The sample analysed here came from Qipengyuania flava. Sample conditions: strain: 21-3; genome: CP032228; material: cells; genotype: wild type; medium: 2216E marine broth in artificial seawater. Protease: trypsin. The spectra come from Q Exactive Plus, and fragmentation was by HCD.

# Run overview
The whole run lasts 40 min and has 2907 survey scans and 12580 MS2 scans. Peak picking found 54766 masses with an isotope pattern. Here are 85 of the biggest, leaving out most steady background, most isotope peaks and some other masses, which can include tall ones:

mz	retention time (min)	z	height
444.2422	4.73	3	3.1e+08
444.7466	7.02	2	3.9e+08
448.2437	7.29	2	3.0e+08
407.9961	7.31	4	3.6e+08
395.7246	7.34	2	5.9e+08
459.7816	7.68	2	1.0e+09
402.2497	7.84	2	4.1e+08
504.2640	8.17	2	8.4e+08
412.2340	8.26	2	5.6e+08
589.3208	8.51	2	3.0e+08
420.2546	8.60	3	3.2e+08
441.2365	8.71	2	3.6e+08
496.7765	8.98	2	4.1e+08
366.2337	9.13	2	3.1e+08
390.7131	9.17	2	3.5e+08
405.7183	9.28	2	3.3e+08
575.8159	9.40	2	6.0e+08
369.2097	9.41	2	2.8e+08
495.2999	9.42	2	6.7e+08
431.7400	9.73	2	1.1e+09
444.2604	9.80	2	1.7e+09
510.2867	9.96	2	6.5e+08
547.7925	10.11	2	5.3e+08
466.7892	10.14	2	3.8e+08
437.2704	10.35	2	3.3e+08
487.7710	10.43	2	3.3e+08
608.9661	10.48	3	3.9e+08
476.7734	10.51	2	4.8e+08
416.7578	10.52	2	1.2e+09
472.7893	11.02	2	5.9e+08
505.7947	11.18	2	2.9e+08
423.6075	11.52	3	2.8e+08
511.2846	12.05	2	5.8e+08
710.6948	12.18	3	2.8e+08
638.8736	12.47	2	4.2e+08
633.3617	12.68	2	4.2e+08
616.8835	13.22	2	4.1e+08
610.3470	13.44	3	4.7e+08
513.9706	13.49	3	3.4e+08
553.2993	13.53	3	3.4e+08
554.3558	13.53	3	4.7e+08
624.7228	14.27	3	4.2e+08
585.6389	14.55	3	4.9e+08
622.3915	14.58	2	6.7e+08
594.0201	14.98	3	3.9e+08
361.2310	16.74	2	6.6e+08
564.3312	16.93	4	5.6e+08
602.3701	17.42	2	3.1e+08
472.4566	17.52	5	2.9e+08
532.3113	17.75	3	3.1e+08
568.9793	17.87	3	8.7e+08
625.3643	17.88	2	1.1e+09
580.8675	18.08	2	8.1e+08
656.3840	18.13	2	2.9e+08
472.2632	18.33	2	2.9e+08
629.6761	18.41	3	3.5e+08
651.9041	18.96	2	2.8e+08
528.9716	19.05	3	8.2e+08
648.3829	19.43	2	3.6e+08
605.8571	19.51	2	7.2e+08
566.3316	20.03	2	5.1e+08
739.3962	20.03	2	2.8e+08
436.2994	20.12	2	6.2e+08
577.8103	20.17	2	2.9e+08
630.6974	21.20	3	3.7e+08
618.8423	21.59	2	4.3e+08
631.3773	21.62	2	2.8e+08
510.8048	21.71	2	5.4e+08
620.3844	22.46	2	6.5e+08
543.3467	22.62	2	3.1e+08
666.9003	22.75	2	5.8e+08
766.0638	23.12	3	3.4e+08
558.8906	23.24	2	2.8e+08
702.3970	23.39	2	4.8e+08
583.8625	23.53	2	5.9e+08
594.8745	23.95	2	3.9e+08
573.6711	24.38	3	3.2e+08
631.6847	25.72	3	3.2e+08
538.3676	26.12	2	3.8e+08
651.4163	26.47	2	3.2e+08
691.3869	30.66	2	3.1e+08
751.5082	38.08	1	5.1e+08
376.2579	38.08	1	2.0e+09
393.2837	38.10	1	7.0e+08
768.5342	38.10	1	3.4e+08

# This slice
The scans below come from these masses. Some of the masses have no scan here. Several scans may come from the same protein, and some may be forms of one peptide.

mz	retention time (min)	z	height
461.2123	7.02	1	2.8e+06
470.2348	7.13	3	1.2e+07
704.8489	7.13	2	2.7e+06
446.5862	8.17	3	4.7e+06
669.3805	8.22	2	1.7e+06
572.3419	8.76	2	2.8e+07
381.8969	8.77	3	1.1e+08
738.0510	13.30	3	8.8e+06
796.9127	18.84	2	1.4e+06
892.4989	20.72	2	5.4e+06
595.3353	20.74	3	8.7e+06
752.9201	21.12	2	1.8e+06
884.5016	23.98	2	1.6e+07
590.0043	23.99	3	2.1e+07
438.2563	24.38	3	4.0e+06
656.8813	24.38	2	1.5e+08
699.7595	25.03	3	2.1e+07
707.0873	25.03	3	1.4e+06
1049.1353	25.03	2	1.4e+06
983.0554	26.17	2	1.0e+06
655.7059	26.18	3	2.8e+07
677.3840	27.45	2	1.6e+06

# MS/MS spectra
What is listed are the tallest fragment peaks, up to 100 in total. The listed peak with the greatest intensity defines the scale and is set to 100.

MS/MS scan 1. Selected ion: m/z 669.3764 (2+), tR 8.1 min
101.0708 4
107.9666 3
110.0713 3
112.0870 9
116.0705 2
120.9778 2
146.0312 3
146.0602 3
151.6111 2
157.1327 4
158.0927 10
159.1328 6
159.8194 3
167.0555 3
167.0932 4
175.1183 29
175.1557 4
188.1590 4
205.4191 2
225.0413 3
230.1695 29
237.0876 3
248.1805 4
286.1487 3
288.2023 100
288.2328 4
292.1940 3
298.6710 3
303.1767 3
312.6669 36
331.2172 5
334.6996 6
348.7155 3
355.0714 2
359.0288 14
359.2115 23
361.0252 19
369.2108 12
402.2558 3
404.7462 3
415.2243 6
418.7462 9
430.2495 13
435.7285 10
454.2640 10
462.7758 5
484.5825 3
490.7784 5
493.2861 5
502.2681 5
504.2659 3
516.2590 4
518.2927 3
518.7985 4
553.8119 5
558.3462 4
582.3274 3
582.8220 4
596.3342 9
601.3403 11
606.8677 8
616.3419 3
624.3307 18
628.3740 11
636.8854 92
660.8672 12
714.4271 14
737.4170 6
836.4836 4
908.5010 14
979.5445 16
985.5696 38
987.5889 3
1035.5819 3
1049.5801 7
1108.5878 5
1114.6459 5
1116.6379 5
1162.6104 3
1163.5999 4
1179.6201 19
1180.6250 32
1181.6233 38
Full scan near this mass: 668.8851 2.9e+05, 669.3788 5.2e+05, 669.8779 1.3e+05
Sequences that fit: {"[+229.1629]-EAH[+57.0215]IVAQAGR": "strong"}
Interpreted peaks: 175.1183 (y1), 303.1767 (y3), 502.2681 (y5), 601.3403 (y6), 714.4271 (y7), 908.5010 (y8), 979.5445 (y9), 359.2115 (b1), 430.2495 (b2), 624.3307 (b3), 737.4170 (b4), 836.4836 (b5), 418.7462 (b5²⁺), 454.2640 (b6²⁺), 1035.5819 (b7), 518.2927 (b7²⁺), 553.8119 (b8²⁺), 582.3274 (b9²⁺), 158.0927 (y1-NH3), 286.1487 (y3-NH3), 331.2172 (a1), 402.2558 (a2), 596.3342 (a3), 660.8672 (prec-NH3²⁺), 101.0708 (imm. Q), 110.0713 (imm. H), 112.0870 (imm. R-NH3), 230.1695 (intact tag), 518.7985 (b7²⁺+i)

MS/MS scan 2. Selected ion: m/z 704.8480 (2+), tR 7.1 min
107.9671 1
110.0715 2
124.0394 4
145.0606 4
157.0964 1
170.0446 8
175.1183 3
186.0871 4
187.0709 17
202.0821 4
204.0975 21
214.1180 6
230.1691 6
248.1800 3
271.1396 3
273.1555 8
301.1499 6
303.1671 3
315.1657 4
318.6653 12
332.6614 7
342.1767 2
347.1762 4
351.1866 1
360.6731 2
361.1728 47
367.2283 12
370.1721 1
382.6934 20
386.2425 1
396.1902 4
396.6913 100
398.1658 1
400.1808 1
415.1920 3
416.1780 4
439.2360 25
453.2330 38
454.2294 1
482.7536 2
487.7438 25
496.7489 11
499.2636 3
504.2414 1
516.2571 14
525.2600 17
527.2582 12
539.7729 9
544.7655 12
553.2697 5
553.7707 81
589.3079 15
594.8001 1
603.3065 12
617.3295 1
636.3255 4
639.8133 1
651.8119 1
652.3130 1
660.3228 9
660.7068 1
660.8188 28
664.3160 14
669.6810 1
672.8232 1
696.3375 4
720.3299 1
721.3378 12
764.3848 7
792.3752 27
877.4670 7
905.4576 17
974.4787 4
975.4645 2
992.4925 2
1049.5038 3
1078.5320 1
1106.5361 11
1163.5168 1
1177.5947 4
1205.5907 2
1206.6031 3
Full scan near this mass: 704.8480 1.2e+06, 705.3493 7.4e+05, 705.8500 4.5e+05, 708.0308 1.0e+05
Sequences that fit: {"[+229.1629]-HC[+57.0215]HGAISGGVNA": "very strong"}
Interpreted peaks: 204.0975 (y2), 303.1671 (y3), 504.2414 (y6), 617.3295 (y7), 367.2283 (b1), 527.2582 (b2), 664.3160 (b3), 721.3378 (b4), 792.3752 (b5), 905.4576 (b6), 453.2330 (b6²⁺), 992.4925 (b7), 496.7489 (b7²⁺), 1049.5038 (b8), 525.2600 (b8²⁺), 1106.5361 (b9), 553.7707 (b9²⁺), 1205.5907 (b10), 603.3065 (b10²⁺), 660.3228 (b11²⁺), 186.0871 (y2-H2O), 187.0709 (y2-NH3), 342.1767 (y4-H2O), 400.1808 (y5-NH3), 974.4787 (b7-H2O), 487.7438 (b7-H2O²⁺), 516.2571 (b8-H2O²⁺), 544.7655 (b9-H2O²⁺), 651.8119 (b11-NH3²⁺), 499.2636 (a2), 636.3255 (a3), 764.3848 (a5), 877.4670 (a6), 1078.5320 (a9), 696.3375 (prec-NH3²⁺), 145.0606 (int. SG), 157.0964 (int. GV), 202.0821 (int. SGG), 214.1180 (int. VN), 271.1396 (int. GVN), 301.1499 (int. SGGV), 315.1657 (int. ISGG), 110.0715 (imm. H), 230.1691 (intact tag), 652.3130 (b11-NH3²⁺+i)

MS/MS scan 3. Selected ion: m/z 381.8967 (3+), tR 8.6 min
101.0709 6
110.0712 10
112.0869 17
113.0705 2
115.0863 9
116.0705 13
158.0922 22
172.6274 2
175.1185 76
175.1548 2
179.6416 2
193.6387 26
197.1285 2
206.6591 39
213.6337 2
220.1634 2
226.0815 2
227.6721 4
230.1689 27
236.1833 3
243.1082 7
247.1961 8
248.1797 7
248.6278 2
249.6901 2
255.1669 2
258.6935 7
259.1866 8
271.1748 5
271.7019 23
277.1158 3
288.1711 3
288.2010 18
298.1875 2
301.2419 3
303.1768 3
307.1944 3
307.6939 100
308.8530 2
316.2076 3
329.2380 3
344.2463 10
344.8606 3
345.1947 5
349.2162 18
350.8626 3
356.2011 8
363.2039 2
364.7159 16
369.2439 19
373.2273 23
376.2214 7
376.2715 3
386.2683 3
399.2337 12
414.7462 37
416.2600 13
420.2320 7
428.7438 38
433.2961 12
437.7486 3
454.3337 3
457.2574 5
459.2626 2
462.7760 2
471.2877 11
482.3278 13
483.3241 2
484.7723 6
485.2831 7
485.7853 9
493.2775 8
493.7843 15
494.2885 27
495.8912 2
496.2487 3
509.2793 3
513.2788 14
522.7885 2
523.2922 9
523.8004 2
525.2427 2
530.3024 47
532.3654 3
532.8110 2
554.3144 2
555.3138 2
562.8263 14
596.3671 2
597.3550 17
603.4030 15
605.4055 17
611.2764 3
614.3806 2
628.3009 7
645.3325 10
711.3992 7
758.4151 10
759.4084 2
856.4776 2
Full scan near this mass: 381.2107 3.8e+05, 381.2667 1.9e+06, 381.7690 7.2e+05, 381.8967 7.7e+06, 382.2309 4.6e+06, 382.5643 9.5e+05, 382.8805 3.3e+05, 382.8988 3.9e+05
Sequences that fit: {"[+229.1629]-RIDNQLR": "very strong"}
Interpreted peaks: 175.1185 (y1), 288.2010 (y2), 416.2600 (y3), 530.3024 (y4), 645.3325 (y5), 758.4151 (y6), 386.2683 (b1), 193.6387 (b1²⁺), 614.3806 (b3), 307.6939 (b3²⁺), 364.7159 (b4²⁺), 856.4776 (b5), 428.7438 (b5²⁺), 485.2831 (b6²⁺), 158.0922 (y1-NH3), 271.1748 (y2-NH3), 399.2337 (y3-NH3), 513.2788 (y4-NH3), 628.3009 (y5-NH3), 482.3278 (b2-NH3), 596.3671 (b3-H2O), 597.3550 (b3-NH3), 711.3992 (b4-NH3), 356.2011 (b4-NH3²⁺), 420.2320 (b5-NH3²⁺), 376.2214 (prec-NH3³⁺), 243.1082 (int. NQ), 101.0709 (imm. Q), 112.0869 (imm. R-NH3), 230.1689 (intact tag)

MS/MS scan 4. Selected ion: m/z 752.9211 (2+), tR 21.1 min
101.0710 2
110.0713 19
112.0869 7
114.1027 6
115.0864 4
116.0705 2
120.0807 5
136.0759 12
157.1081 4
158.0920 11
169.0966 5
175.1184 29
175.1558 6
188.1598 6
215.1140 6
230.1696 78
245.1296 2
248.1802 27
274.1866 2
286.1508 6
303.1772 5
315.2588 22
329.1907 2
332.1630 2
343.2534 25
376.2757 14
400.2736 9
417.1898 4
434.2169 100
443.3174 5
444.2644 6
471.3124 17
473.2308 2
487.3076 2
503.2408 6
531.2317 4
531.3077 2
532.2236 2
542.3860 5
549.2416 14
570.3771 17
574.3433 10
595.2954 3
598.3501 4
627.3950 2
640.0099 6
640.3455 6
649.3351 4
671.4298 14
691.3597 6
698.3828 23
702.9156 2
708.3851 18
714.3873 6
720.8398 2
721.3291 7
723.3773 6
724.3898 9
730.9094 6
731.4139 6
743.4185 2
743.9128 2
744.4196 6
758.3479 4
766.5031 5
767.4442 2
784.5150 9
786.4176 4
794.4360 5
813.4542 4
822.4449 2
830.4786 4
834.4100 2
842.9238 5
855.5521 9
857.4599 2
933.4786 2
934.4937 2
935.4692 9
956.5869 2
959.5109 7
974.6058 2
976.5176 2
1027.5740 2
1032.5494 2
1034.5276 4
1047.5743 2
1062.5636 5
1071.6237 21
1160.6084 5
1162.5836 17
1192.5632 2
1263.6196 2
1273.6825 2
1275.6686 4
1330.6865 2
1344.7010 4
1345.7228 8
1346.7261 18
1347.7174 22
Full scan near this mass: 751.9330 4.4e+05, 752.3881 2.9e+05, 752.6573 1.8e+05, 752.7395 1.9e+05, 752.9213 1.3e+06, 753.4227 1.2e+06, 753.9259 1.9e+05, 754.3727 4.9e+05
Sequences that fit: {"[+229.1629]-IGAVTIATN[+0.9840]MAGR": "very strong"}
Interpreted peaks: 175.1184 (y1), 303.1772 (y3), 434.2169 (y4), 549.2416 (y5), 721.3291 (y7), 834.4100 (y8), 935.4692 (y9), 1034.5276 (y10), 1162.5836 (y12), 343.2534 (b1), 400.2736 (b2), 471.3124 (b3), 570.3771 (b4), 671.4298 (b5), 784.5150 (b6), 855.5521 (b7), 956.5869 (b8), 1071.6237 (b9), 1273.6825 (b11), 157.1081 (y1-H2O), 158.0920 (y1-NH3), 215.1140 (y2-NH3), 286.1508 (y3-NH3), 417.1898 (y4-NH3), 532.2236 (y5-NH3), 766.5031 (b6-H2O), 315.2588 (a1), 443.3174 (a3), 542.3860 (a4), 743.9128 (prec-H2O²⁺), 112.0869 (imm. R-NH3), 230.1696 (intact tag)

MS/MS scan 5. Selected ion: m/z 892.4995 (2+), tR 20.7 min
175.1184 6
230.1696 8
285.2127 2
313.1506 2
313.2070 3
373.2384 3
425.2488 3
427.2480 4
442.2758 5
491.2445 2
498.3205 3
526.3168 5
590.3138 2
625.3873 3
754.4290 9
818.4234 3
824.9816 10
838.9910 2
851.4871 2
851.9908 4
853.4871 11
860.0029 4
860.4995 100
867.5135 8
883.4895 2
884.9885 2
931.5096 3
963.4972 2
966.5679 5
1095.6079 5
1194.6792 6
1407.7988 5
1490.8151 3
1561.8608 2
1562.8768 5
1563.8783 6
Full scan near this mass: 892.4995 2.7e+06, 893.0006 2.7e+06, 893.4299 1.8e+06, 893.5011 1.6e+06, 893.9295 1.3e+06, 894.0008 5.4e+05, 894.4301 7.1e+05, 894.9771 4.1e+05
Sequences that fit: {"[+229.1629]-M[+15.9949]NVVEIPTNVPVAR": "very strong"}
Interpreted peaks: 175.1184 (y1), 442.2758 (y4), 853.4871 (y8), 427.2480 (y8²⁺), 966.5679 (y9), 1095.6079 (y10), 1194.6792 (y11), 1407.7988 (y13), 491.2445 (b2), 590.3138 (b3), 818.4234 (b5), 931.5096 (b6), 425.2488 (y4-NH3), 526.3168 (b3-CH4SO), 625.3873 (b4-CH4SO), 754.4290 (b5-CH4SO), 867.5135 (b6-CH4SO), 860.4995 (prec-CH4SO²⁺), 883.4895 (prec-H2O²⁺), 313.1506 (int. PTN), 230.1696 (intact tag)

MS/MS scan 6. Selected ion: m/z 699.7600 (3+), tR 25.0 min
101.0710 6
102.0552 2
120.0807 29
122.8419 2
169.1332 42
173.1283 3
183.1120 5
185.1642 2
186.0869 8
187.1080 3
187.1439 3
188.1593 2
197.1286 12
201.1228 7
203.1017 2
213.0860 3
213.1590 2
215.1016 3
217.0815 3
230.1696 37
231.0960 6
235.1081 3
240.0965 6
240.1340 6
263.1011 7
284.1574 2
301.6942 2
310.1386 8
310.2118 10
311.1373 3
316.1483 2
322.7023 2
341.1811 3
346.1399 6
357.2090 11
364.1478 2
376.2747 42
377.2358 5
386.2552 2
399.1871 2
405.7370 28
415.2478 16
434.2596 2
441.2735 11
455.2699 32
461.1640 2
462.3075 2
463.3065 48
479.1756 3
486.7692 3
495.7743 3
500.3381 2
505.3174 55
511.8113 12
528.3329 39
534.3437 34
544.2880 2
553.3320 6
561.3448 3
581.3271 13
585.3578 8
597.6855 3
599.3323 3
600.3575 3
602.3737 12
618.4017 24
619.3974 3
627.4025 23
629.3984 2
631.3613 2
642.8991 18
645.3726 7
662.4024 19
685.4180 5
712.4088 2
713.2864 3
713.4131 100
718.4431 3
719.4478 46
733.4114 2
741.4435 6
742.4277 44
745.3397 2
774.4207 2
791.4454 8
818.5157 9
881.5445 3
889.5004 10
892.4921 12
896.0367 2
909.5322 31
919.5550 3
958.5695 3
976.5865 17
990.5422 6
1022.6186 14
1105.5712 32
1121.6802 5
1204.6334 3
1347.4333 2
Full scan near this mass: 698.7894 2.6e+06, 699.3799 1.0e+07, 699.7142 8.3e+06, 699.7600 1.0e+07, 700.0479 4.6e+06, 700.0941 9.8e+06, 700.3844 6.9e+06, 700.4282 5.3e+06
Sequences that fit: {"[+229.1629]-NAIGQPVLVGTVTIEK[+229.1629]": "very strong"}
Interpreted peaks: 376.2747 (y1), 505.3174 (y2), 618.4017 (y3), 719.4478 (y4), 818.5157 (y5), 919.5550 (y6), 976.5865 (y7), 415.2478 (b2), 528.3329 (b3), 585.3578 (b4), 713.4131 (b5), 909.5322 (b7), 1022.6186 (b8), 1121.6802 (b9), 958.5695 (y7-H2O), 500.3381 (a3), 685.4180 (a5), 310.2118 (int. PVL), 101.0710 (imm. Q), 102.0552 (imm. E), 230.1696 (intact tag)

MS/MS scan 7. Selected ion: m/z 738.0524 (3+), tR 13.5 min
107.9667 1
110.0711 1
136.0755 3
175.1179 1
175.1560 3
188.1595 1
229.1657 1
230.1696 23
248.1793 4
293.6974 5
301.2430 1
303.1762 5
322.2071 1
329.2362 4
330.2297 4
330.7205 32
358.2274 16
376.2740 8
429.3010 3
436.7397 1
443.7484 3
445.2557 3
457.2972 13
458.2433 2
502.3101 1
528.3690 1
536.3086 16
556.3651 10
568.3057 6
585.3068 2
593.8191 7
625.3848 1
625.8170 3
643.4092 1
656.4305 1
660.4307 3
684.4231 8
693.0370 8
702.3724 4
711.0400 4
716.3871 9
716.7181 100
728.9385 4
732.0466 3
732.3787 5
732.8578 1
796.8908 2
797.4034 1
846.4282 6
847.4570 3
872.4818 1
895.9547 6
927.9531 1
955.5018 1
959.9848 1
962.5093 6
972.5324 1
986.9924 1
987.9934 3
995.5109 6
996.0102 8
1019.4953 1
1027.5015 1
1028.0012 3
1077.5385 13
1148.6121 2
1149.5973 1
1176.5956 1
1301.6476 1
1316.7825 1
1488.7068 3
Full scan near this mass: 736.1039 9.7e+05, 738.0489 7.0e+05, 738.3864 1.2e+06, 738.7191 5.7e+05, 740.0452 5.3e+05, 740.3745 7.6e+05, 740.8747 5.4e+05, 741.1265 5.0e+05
Sequences that fit: {"[+229.1629]-QVVQYDDVM[+15.9949]NDQRK[+229.1629]": "very strong"}
Interpreted peaks: 376.2740 (y1), 660.4307 (y3), 330.7205 (y3²⁺), 445.2557 (y5²⁺), 568.3057 (y7²⁺), 625.8170 (y8²⁺), 927.9531 (y13²⁺), 358.2274 (b1), 457.2972 (b2), 556.3651 (b3), 684.4231 (b4), 962.5093 (b6), 1077.5385 (b7), 1176.5956 (b8), 643.4092 (y3-NH3), 322.2071 (y3-NH3²⁺), 872.4818 (y5-NH3), 436.7397 (y5-NH3²⁺), 972.5324 (y6-CH4SO), 1019.4953 (y6-NH3), 536.3086 (y7-CH4SO²⁺), 593.8191 (y8-CH4SO²⁺), 1488.7068 (b11-CH4SO), 330.2297 (a1), 429.3010 (a2), 528.3690 (a3), 656.4305 (a4), 1148.6121 (a8), 716.7181 (prec-CH4SO³⁺), 732.0466 (prec-H2O³⁺), 732.3787 (prec-NH3³⁺), 136.0755 (imm. Y), 230.1696 (intact tag)

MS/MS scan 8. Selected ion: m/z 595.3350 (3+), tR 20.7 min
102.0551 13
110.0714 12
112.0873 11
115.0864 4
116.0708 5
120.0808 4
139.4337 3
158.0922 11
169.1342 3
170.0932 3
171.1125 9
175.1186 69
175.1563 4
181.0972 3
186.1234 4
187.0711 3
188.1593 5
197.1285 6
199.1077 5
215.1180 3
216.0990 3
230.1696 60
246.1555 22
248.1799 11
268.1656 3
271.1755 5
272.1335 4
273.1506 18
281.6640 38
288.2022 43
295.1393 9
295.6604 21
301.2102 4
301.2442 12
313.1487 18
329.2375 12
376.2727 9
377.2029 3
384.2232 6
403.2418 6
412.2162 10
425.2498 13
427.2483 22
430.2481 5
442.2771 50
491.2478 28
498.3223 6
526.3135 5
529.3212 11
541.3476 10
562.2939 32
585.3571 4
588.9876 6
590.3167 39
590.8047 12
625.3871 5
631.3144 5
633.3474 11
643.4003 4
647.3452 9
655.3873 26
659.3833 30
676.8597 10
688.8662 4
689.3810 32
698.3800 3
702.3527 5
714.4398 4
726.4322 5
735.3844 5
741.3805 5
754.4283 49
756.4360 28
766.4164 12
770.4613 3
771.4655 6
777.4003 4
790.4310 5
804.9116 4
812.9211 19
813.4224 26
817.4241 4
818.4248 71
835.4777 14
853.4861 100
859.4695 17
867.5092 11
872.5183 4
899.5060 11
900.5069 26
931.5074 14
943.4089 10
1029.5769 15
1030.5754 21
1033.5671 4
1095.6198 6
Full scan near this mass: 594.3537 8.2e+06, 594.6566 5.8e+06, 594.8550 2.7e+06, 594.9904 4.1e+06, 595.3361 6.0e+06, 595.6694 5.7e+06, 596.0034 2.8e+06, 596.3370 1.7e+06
Same neutral mass as scan 5, at another charge and at about the same time. Recurring here: that scan's b3, b5, b6, y1, y4, y8, y8²⁺ and y10.
Sequences that fit: {"[+229.1629]-M[+15.9949]NVVEIPTNVPVAR": "very strong"}
Interpreted peaks: 175.1186 (y1), 246.1555 (y2), 442.2771 (y4), 541.3476 (y5), 271.1755 (y5²⁺), 655.3873 (y6), 756.4360 (y7), 853.4861 (y8), 427.2483 (y8²⁺), 1095.6198 (y10), 377.2029 (b1), 491.2478 (b2), 590.3167 (b3), 689.3810 (b4), 818.4248 (b5), 931.5074 (b6), 158.0922 (y1-NH3), 425.2498 (y4-NH3), 835.4777 (y8-H2O), 526.3135 (b3-CH4SO), 625.3871 (b4-CH4SO), 754.4283 (b5-CH4SO), 867.5092 (b6-CH4SO), 790.4310 (a5), 169.1342 (int. VP-CO), 171.1125 (int. VA), 181.0972 (int. PT-H2O), 197.1285 (int. VP), 199.1077 (int. PT), 216.0990 (int. TN), 268.1656 (int. PVA), 295.1393 (int. PTN-H2O), 313.1487 (int. PTN), 412.2162 (int. PTNV), 102.0551 (imm. E), 112.0873 (imm. R-NH3), 230.1696 (intact tag)

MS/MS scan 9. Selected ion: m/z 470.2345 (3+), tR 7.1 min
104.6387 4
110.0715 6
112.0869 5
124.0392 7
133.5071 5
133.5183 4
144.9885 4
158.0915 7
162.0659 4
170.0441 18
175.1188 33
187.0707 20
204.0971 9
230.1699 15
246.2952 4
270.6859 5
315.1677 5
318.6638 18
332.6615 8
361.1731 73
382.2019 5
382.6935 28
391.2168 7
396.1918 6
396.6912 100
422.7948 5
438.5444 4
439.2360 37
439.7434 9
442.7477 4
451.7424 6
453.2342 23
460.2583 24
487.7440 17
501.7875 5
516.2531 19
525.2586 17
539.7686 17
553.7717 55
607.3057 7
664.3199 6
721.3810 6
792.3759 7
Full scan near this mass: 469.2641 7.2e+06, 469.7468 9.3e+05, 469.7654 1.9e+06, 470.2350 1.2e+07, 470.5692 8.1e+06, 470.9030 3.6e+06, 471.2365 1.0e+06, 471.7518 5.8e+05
Same neutral mass as scan 2, at another charge and at about the same time. The peaks in common include scan 2's b3, b5, b6²⁺, b8²⁺, b9²⁺ and y2.
Sequences that fit: {"[+229.1629]-HC[+57.0215]HGAISGGVNA": "very strong"}
Interpreted peaks: 204.0971 (y2), 664.3199 (b3), 332.6615 (b3²⁺), 361.1731 (b4²⁺), 792.3759 (b5), 396.6912 (b5²⁺), 453.2342 (b6²⁺), 525.2586 (b8²⁺), 553.7717 (b9²⁺), 187.0707 (y2-NH3), 487.7440 (b7-H2O²⁺), 516.2531 (b8-H2O²⁺), 315.1677 (int. ISGG), 110.0715 (imm. H), 230.1699 (intact tag)

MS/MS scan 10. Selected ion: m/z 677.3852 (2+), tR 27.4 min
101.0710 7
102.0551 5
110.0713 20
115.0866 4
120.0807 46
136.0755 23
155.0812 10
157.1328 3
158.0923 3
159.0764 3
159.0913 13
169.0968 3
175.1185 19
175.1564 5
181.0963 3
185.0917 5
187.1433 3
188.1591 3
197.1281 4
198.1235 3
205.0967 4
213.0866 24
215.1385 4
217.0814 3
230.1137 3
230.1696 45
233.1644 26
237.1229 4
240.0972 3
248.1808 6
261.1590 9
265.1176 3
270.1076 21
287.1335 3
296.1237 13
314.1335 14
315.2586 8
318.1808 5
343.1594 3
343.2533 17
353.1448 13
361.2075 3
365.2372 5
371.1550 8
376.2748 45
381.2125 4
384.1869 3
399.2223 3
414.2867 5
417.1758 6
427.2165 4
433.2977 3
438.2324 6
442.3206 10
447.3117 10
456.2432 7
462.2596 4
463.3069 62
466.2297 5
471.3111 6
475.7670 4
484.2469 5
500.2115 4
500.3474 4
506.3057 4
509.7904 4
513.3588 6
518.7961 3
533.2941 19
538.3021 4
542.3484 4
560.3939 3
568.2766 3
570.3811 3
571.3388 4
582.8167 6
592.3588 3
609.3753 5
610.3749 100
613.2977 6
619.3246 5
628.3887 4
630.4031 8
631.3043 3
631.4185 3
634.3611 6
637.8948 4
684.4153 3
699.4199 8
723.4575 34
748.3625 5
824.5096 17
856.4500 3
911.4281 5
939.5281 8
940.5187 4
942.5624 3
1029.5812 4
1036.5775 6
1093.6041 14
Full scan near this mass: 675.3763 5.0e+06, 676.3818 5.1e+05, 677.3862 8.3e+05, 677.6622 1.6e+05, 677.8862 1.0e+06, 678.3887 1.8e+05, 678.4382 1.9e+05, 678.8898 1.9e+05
Sequences that fit: {"IFGPDTLFSK[+229.1629]": "very strong"}
Interpreted peaks: 376.2748 (y1), 463.3069 (y2), 610.3749 (y3), 723.4575 (y4), 824.5096 (y5), 939.5281 (y6), 1036.5775 (y7), 518.7961 (y7²⁺), 1093.6041 (y8), 261.1590 (b2), 318.1808 (b3), 631.3043 (b6), 592.3588 (y3-H2O), 509.7904 (y7-H2O²⁺), 538.3021 (y8-H2O²⁺), 613.2977 (b6-H2O), 233.1644 (a2), 155.0812 (int. GP), 185.0917 (int. PD-CO), 187.1433 (int. TL-CO), 197.1281 (int. TL-H2O), 205.0967 (int. FG), 213.0866 (int. PD), 215.1385 (int. TL), 217.0814 (int. DT), 270.1076 (int. GPD), 296.1237 (int. PDT-H2O), 314.1335 (int. PDT), 371.1550 (int. GPDT), 417.1758 (int. FGPD), 427.2165 (int. PDTL), 120.0807 (imm. F), 230.1696 (intact tag)

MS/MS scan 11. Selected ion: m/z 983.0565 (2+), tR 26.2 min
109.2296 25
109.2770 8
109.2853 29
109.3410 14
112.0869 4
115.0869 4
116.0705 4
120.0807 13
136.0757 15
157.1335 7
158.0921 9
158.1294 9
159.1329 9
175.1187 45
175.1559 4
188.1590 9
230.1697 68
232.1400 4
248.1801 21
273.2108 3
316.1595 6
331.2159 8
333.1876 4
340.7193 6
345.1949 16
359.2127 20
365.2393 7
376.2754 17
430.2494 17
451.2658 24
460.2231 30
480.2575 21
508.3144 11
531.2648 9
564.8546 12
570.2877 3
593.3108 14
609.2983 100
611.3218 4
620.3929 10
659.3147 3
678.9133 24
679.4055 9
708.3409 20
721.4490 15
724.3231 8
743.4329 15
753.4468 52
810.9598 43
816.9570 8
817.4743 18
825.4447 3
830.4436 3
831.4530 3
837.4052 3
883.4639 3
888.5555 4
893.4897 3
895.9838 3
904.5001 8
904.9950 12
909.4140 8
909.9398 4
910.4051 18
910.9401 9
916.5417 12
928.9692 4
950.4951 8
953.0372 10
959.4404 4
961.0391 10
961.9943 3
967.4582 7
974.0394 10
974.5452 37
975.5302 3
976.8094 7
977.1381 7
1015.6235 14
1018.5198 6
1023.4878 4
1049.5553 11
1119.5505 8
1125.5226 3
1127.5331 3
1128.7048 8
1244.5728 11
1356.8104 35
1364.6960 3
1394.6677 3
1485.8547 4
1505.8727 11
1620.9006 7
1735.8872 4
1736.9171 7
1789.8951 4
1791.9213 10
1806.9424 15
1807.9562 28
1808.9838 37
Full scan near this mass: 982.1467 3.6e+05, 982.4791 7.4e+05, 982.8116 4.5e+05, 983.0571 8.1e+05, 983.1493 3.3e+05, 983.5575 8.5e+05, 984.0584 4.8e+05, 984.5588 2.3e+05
Sequences that fit: {"[+229.1629]-DDK[+229.1629]VVIIDEFTGR": "very strong"}
Interpreted peaks: 175.1187 (y1), 232.1400 (y2), 333.1876 (y3), 480.2575 (y4), 609.2983 (y5), 724.3231 (y6), 837.4052 (y7), 950.4951 (y8), 1049.5553 (y9), 1505.8727 (y11), 753.4468 (y11²⁺), 1620.9006 (y12), 810.9598 (y12²⁺), 345.1949 (b1), 460.2231 (b2), 817.4743 (b3), 916.5417 (b4), 1015.6235 (b5), 1128.7048 (b6), 564.8546 (b6²⁺), 1356.8104 (b8), 678.9133 (b8²⁺), 1485.8547 (b9), 743.4329 (b9²⁺), 816.9570 (b10²⁺), 895.9838 (b12²⁺), 158.0921 (y1-NH3), 316.1595 (y3-NH3), 888.5555 (a4), 974.0394 (prec-H2O²⁺), 974.5452 (prec-NH3²⁺), 112.0869 (imm. R-NH3), 120.0807 (imm. F), 230.1697 (intact tag)

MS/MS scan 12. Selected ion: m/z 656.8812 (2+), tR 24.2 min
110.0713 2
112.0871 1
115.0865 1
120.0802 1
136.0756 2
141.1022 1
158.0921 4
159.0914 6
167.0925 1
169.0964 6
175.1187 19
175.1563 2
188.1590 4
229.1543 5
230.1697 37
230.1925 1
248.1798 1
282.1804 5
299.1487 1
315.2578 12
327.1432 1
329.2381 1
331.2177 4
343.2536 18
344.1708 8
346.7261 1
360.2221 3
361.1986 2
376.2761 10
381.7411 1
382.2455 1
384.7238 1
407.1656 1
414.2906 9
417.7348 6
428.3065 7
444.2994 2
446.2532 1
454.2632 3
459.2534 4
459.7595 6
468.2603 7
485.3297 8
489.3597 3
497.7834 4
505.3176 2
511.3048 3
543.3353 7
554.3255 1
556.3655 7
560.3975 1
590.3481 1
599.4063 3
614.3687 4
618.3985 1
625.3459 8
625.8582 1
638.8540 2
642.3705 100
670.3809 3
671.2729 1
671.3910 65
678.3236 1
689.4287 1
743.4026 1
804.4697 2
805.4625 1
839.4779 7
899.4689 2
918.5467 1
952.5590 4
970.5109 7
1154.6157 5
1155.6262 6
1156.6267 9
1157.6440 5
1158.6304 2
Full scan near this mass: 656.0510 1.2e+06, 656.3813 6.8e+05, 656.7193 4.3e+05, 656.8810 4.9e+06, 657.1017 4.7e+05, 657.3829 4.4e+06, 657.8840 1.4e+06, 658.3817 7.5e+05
Sequences that fit: {"[+229.1629]-IAAADPALWR": "very strong"}
Interpreted peaks: 175.1187 (y1), 361.1986 (y2), 642.3705 (y5), 899.4689 (y8), 970.5109 (y9), 343.2536 (b1), 414.2906 (b2), 485.3297 (b3), 556.3655 (b4), 671.3910 (b5), 839.4779 (b7), 952.5590 (b8), 158.0921 (y1-NH3), 344.1708 (y2-NH3), 625.3459 (y5-NH3), 315.2578 (a1), 141.1022 (int. PA-CO), 169.0964 (int. PA), 282.1804 (int. PAL), 468.2603 (int. PALW), 112.0871 (imm. R-NH3), 159.0914 (imm. W), 230.1697 (intact tag)

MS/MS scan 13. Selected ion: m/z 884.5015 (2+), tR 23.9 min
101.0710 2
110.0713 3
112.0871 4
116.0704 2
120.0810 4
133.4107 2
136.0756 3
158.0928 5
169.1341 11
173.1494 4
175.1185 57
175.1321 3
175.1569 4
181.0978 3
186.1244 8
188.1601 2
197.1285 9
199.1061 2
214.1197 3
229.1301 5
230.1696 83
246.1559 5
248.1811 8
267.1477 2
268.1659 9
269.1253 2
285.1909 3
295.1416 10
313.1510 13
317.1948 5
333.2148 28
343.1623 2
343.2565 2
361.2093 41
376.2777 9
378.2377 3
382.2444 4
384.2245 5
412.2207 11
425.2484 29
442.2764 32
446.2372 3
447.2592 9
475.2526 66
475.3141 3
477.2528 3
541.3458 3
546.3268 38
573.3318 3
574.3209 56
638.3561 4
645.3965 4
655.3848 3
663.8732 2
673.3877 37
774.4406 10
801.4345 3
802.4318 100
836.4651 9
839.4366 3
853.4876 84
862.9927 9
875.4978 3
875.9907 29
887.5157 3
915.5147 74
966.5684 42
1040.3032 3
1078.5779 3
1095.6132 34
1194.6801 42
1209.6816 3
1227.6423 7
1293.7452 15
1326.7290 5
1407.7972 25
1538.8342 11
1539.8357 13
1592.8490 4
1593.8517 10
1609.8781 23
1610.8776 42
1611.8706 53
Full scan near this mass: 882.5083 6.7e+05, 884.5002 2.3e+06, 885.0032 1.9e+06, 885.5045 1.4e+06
Relative to scan 8, the neutral mass is about 15.99 Da lighter. Shared peaks include that scan's y1, y2, y4, y5, y6, y8 and y10. Shifted by that mass: scan 8's b1 to 361.2093, b2 to 475.2526, b3 to 574.3209, b4 to 673.3877, b5 to 802.4318.
Sequences that fit: {"[+229.1629]-MNVVEIPTNVPVAR": "very strong"}
Interpreted peaks: 175.1185 (y1), 246.1559 (y2), 442.2764 (y4), 541.3458 (y5), 655.3848 (y6), 853.4876 (y8), 966.5684 (y9), 1095.6132 (y10), 1194.6801 (y11), 1293.7452 (y12), 1407.7972 (y13), 361.2093 (b1), 475.2526 (b2), 574.3209 (b3), 673.3877 (b4), 802.4318 (b5), 915.5147 (b6), 1326.7290 (b10), 158.0928 (y1-NH3), 229.1301 (y2-NH3), 425.2484 (y4-NH3), 638.3561 (y6-NH3), 836.4651 (y8-NH3), 1078.5779 (y10-NH3), 333.2148 (a1), 447.2592 (a2), 546.3268 (a3), 645.3965 (a4), 774.4406 (a5), 887.5157 (a6), 875.4978 (prec-H2O²⁺), 875.9907 (prec-NH3²⁺), 169.1341 (int. VP-CO), 181.0978 (int. PT-H2O), 186.1244 (int. NV-CO), 197.1285 (int. VP), 199.1061 (int. PT), 214.1197 (int. NV), 268.1659 (int. PVA), 295.1416 (int. PTN-H2O), 313.1510 (int. PTN), 412.2207 (int. PTNV), 112.0871 (imm. R-NH3), 230.1696 (intact tag)

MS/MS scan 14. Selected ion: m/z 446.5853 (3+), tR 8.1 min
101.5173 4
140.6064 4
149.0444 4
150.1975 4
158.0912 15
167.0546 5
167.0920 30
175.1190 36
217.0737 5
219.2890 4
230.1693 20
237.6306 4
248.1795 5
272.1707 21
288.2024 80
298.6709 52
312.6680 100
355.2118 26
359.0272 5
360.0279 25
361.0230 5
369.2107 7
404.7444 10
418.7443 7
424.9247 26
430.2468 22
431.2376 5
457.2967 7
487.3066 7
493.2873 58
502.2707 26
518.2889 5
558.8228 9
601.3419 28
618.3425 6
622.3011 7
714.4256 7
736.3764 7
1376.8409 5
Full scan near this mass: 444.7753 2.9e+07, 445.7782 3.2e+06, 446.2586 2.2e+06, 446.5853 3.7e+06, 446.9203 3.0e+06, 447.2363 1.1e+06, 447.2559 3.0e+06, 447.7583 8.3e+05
Same neutral mass as scan 1, in a different charge state and at about the same time. Recurring here: that scan's b2, b5²⁺, b7²⁺, y1, y5, y6 and y7.
Sequences that fit: {"[+229.1629]-EAH[+57.0215]IVAQAGR": "moderate"}
Interpreted peaks: 175.1190 (y1), 431.2376 (y4), 502.2707 (y5), 601.3419 (y6), 714.4256 (y7), 430.2468 (b2), 312.6680 (b3²⁺), 369.2107 (b4²⁺), 418.7443 (b5²⁺), 518.2889 (b7²⁺), 158.0912 (y1-NH3), 230.1693 (intact tag)

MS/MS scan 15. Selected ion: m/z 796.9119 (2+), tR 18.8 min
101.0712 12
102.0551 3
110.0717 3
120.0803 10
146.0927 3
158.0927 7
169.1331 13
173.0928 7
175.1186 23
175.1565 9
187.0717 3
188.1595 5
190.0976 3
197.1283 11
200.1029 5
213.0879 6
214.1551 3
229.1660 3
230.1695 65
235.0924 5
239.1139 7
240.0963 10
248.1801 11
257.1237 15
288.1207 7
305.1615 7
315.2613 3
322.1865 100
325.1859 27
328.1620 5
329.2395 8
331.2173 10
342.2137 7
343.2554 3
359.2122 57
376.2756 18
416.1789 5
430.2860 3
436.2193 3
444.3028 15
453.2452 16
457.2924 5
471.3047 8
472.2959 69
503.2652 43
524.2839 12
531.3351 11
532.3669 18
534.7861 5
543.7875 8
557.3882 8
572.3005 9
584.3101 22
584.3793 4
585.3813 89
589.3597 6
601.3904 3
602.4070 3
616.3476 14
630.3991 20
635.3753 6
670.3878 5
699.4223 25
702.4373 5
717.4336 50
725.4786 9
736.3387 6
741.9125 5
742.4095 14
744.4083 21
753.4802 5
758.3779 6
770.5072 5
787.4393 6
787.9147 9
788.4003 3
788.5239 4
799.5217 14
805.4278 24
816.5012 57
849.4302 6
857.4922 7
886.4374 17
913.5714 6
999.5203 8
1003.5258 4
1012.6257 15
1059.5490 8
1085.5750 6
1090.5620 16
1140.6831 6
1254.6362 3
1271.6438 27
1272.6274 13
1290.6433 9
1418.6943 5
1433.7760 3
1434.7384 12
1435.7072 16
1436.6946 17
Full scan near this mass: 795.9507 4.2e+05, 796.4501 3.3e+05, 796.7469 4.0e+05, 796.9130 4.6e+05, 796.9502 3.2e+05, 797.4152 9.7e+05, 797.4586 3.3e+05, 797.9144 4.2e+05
Sequences that fit: {"[+229.1629]-GTDIQLGGNADFR": "strong"}
Interpreted peaks: 175.1186 (y1), 322.1865 (y2), 736.3387 (y7), 1090.5620 (y10), 503.2652 (b3), 616.3476 (b4), 744.4083 (b5), 857.4922 (b6), 1085.5750 (b9), 1271.6438 (b11), 158.0927 (y1-NH3), 305.1615 (y2-NH3), 787.9147 (prec-H2O²⁺), 788.4003 (prec-NH3²⁺), 101.0712 (imm. Q), 120.0803 (imm. F), 230.1695 (intact tag)

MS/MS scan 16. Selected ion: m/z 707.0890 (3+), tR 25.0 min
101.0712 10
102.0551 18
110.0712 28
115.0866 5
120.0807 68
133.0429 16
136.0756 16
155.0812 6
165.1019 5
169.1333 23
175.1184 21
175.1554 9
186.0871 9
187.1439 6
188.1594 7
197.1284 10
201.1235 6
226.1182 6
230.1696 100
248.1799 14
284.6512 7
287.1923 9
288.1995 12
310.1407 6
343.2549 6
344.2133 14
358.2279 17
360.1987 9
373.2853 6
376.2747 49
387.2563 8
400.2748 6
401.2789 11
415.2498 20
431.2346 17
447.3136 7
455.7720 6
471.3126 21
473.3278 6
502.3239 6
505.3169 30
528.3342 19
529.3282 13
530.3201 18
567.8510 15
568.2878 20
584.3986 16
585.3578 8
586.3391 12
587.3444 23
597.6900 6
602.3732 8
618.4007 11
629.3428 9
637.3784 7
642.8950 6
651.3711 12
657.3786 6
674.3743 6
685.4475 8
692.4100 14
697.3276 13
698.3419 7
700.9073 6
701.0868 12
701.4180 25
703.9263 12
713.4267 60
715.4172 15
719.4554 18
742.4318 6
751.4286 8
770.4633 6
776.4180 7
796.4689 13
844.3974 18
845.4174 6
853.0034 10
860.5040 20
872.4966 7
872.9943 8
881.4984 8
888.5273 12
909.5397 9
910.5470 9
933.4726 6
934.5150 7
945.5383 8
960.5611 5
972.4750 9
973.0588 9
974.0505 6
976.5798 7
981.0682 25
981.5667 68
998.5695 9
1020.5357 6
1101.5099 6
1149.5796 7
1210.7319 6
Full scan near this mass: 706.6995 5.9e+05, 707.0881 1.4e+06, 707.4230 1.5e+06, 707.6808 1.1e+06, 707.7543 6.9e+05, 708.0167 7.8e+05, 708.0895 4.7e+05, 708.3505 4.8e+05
Sequences that fit: unassigned

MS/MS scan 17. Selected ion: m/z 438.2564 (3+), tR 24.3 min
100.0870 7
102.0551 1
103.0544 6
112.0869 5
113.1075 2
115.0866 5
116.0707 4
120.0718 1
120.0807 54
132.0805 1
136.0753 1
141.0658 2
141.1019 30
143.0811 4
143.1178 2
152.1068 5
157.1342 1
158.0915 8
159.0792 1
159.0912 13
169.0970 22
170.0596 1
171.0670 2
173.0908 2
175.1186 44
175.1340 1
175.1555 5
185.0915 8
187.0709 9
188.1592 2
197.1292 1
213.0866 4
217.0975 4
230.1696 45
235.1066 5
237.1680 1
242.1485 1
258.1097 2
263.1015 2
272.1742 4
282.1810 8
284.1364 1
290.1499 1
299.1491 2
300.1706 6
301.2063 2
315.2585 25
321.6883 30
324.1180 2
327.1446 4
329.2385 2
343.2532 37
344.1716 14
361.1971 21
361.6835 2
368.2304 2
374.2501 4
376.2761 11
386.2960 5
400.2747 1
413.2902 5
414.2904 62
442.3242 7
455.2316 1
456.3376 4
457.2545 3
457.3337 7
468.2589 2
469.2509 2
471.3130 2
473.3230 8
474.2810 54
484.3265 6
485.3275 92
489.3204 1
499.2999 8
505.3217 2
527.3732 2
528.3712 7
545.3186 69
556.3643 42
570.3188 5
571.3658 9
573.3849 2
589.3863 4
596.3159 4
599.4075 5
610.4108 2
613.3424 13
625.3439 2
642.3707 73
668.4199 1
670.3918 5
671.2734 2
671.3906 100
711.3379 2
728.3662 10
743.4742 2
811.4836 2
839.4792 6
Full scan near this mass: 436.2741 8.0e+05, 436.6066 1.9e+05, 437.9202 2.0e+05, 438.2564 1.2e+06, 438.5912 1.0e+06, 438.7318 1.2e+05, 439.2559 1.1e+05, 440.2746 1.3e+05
Same neutral mass as scan 12, in a different charge state and at about the same time. Shared peaks include that scan's b2, b3, b4, b5, b7, y1, y2 and y5.
Sequences that fit: {"[+229.1629]-IAAADPALWR": "very strong"}
Interpreted peaks: 175.1186 (y1), 361.1971 (y2), 474.2810 (y3), 545.3186 (y4), 642.3707 (y5), 321.6883 (y5²⁺), 343.2532 (b1), 414.2904 (b2), 485.3275 (b3), 556.3643 (b4), 671.3906 (b5), 839.4792 (b7), 158.0915 (y1-NH3), 344.1716 (y2-NH3), 457.2545 (y3-NH3), 625.3439 (y5-NH3), 315.2585 (a1), 386.2960 (a2), 457.3337 (a3), 528.3712 (a4), 811.4836 (a7), 115.0866 (int. AA-CO), 141.1019 (int. PA-CO), 143.0811 (int. AA), 169.0970 (int. PA), 185.0915 (int. DP-CO), 187.0709 (int. AD), 213.0866 (int. DP), 258.1097 (int. AAD), 272.1742 (int. LW-CO), 282.1810 (int. PAL), 300.1706 (int. LW), 468.2589 (int. PALW), 112.0869 (imm. R-NH3), 159.0912 (imm. W), 230.1696 (intact tag)

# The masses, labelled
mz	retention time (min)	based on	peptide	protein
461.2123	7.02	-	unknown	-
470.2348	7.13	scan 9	[+229.1629]-HC[+57.0215]HGAISGGVNA	secA
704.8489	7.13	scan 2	[+229.1629]-HC[+57.0215]HGAISGGVNA	secA
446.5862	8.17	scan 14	[+229.1629]-EAH[+57.0215]IVAQAGR (uncertain)	secA, if the peptide is right
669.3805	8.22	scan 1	[+229.1629]-EAH[+57.0215]IVAQAGR	secA
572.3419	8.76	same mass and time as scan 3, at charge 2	[+229.1629]-RIDNQLR	secA
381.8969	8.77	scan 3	[+229.1629]-RIDNQLR	secA
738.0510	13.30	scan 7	[+229.1629]-QVVQYDDVM[+15.9949]NDQRK[+229.1629]	secA
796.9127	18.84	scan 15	[+229.1629]-GTDIQLGGNADFR	secA
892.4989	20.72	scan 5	[+229.1629]-M[+15.9949]NVVEIPTNVPVAR	secA
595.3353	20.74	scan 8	[+229.1629]-M[+15.9949]NVVEIPTNVPVAR	secA
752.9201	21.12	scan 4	[+229.1629]-IGAVTIATN[+0.9840]MAGR	secA
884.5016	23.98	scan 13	[+229.1629]-MNVVEIPTNVPVAR	secA
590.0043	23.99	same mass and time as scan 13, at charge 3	[+229.1629]-MNVVEIPTNVPVAR	secA
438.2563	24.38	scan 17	[+229.1629]-IAAADPALWR	secA
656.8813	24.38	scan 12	[+229.1629]-IAAADPALWR	secA
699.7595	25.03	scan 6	[+229.1629]-NAIGQPVLVGTVTIEK[+229.1629]	secA
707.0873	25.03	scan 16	unknown	-
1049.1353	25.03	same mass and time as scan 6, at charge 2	[+229.1629]-NAIGQPVLVGTVTIEK[+229.1629]	secA
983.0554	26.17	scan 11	[+229.1629]-DDK[+229.1629]VVIIDEFTGR	secA
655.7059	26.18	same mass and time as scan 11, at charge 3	[+229.1629]-DDK[+229.1629]VVIIDEFTGR	secA
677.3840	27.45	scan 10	IFGPDTLFSK[+229.1629]	secA

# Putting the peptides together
- Scans 1, 2, 3, 4, 5, 6, 7, 8, 9, 10, 11, 12, 13, 15 and 17: 11 peptides of Protein translocase subunit SecA (secA, A0A5P6NC11, Qipengyuania flava). These scans cover residues 317-329, 394-407, 433-448, 474-509, 559-565, 590-599, 637-650, 743-752 and 910-921 of its 921 residues. Scan 14 may belong here too.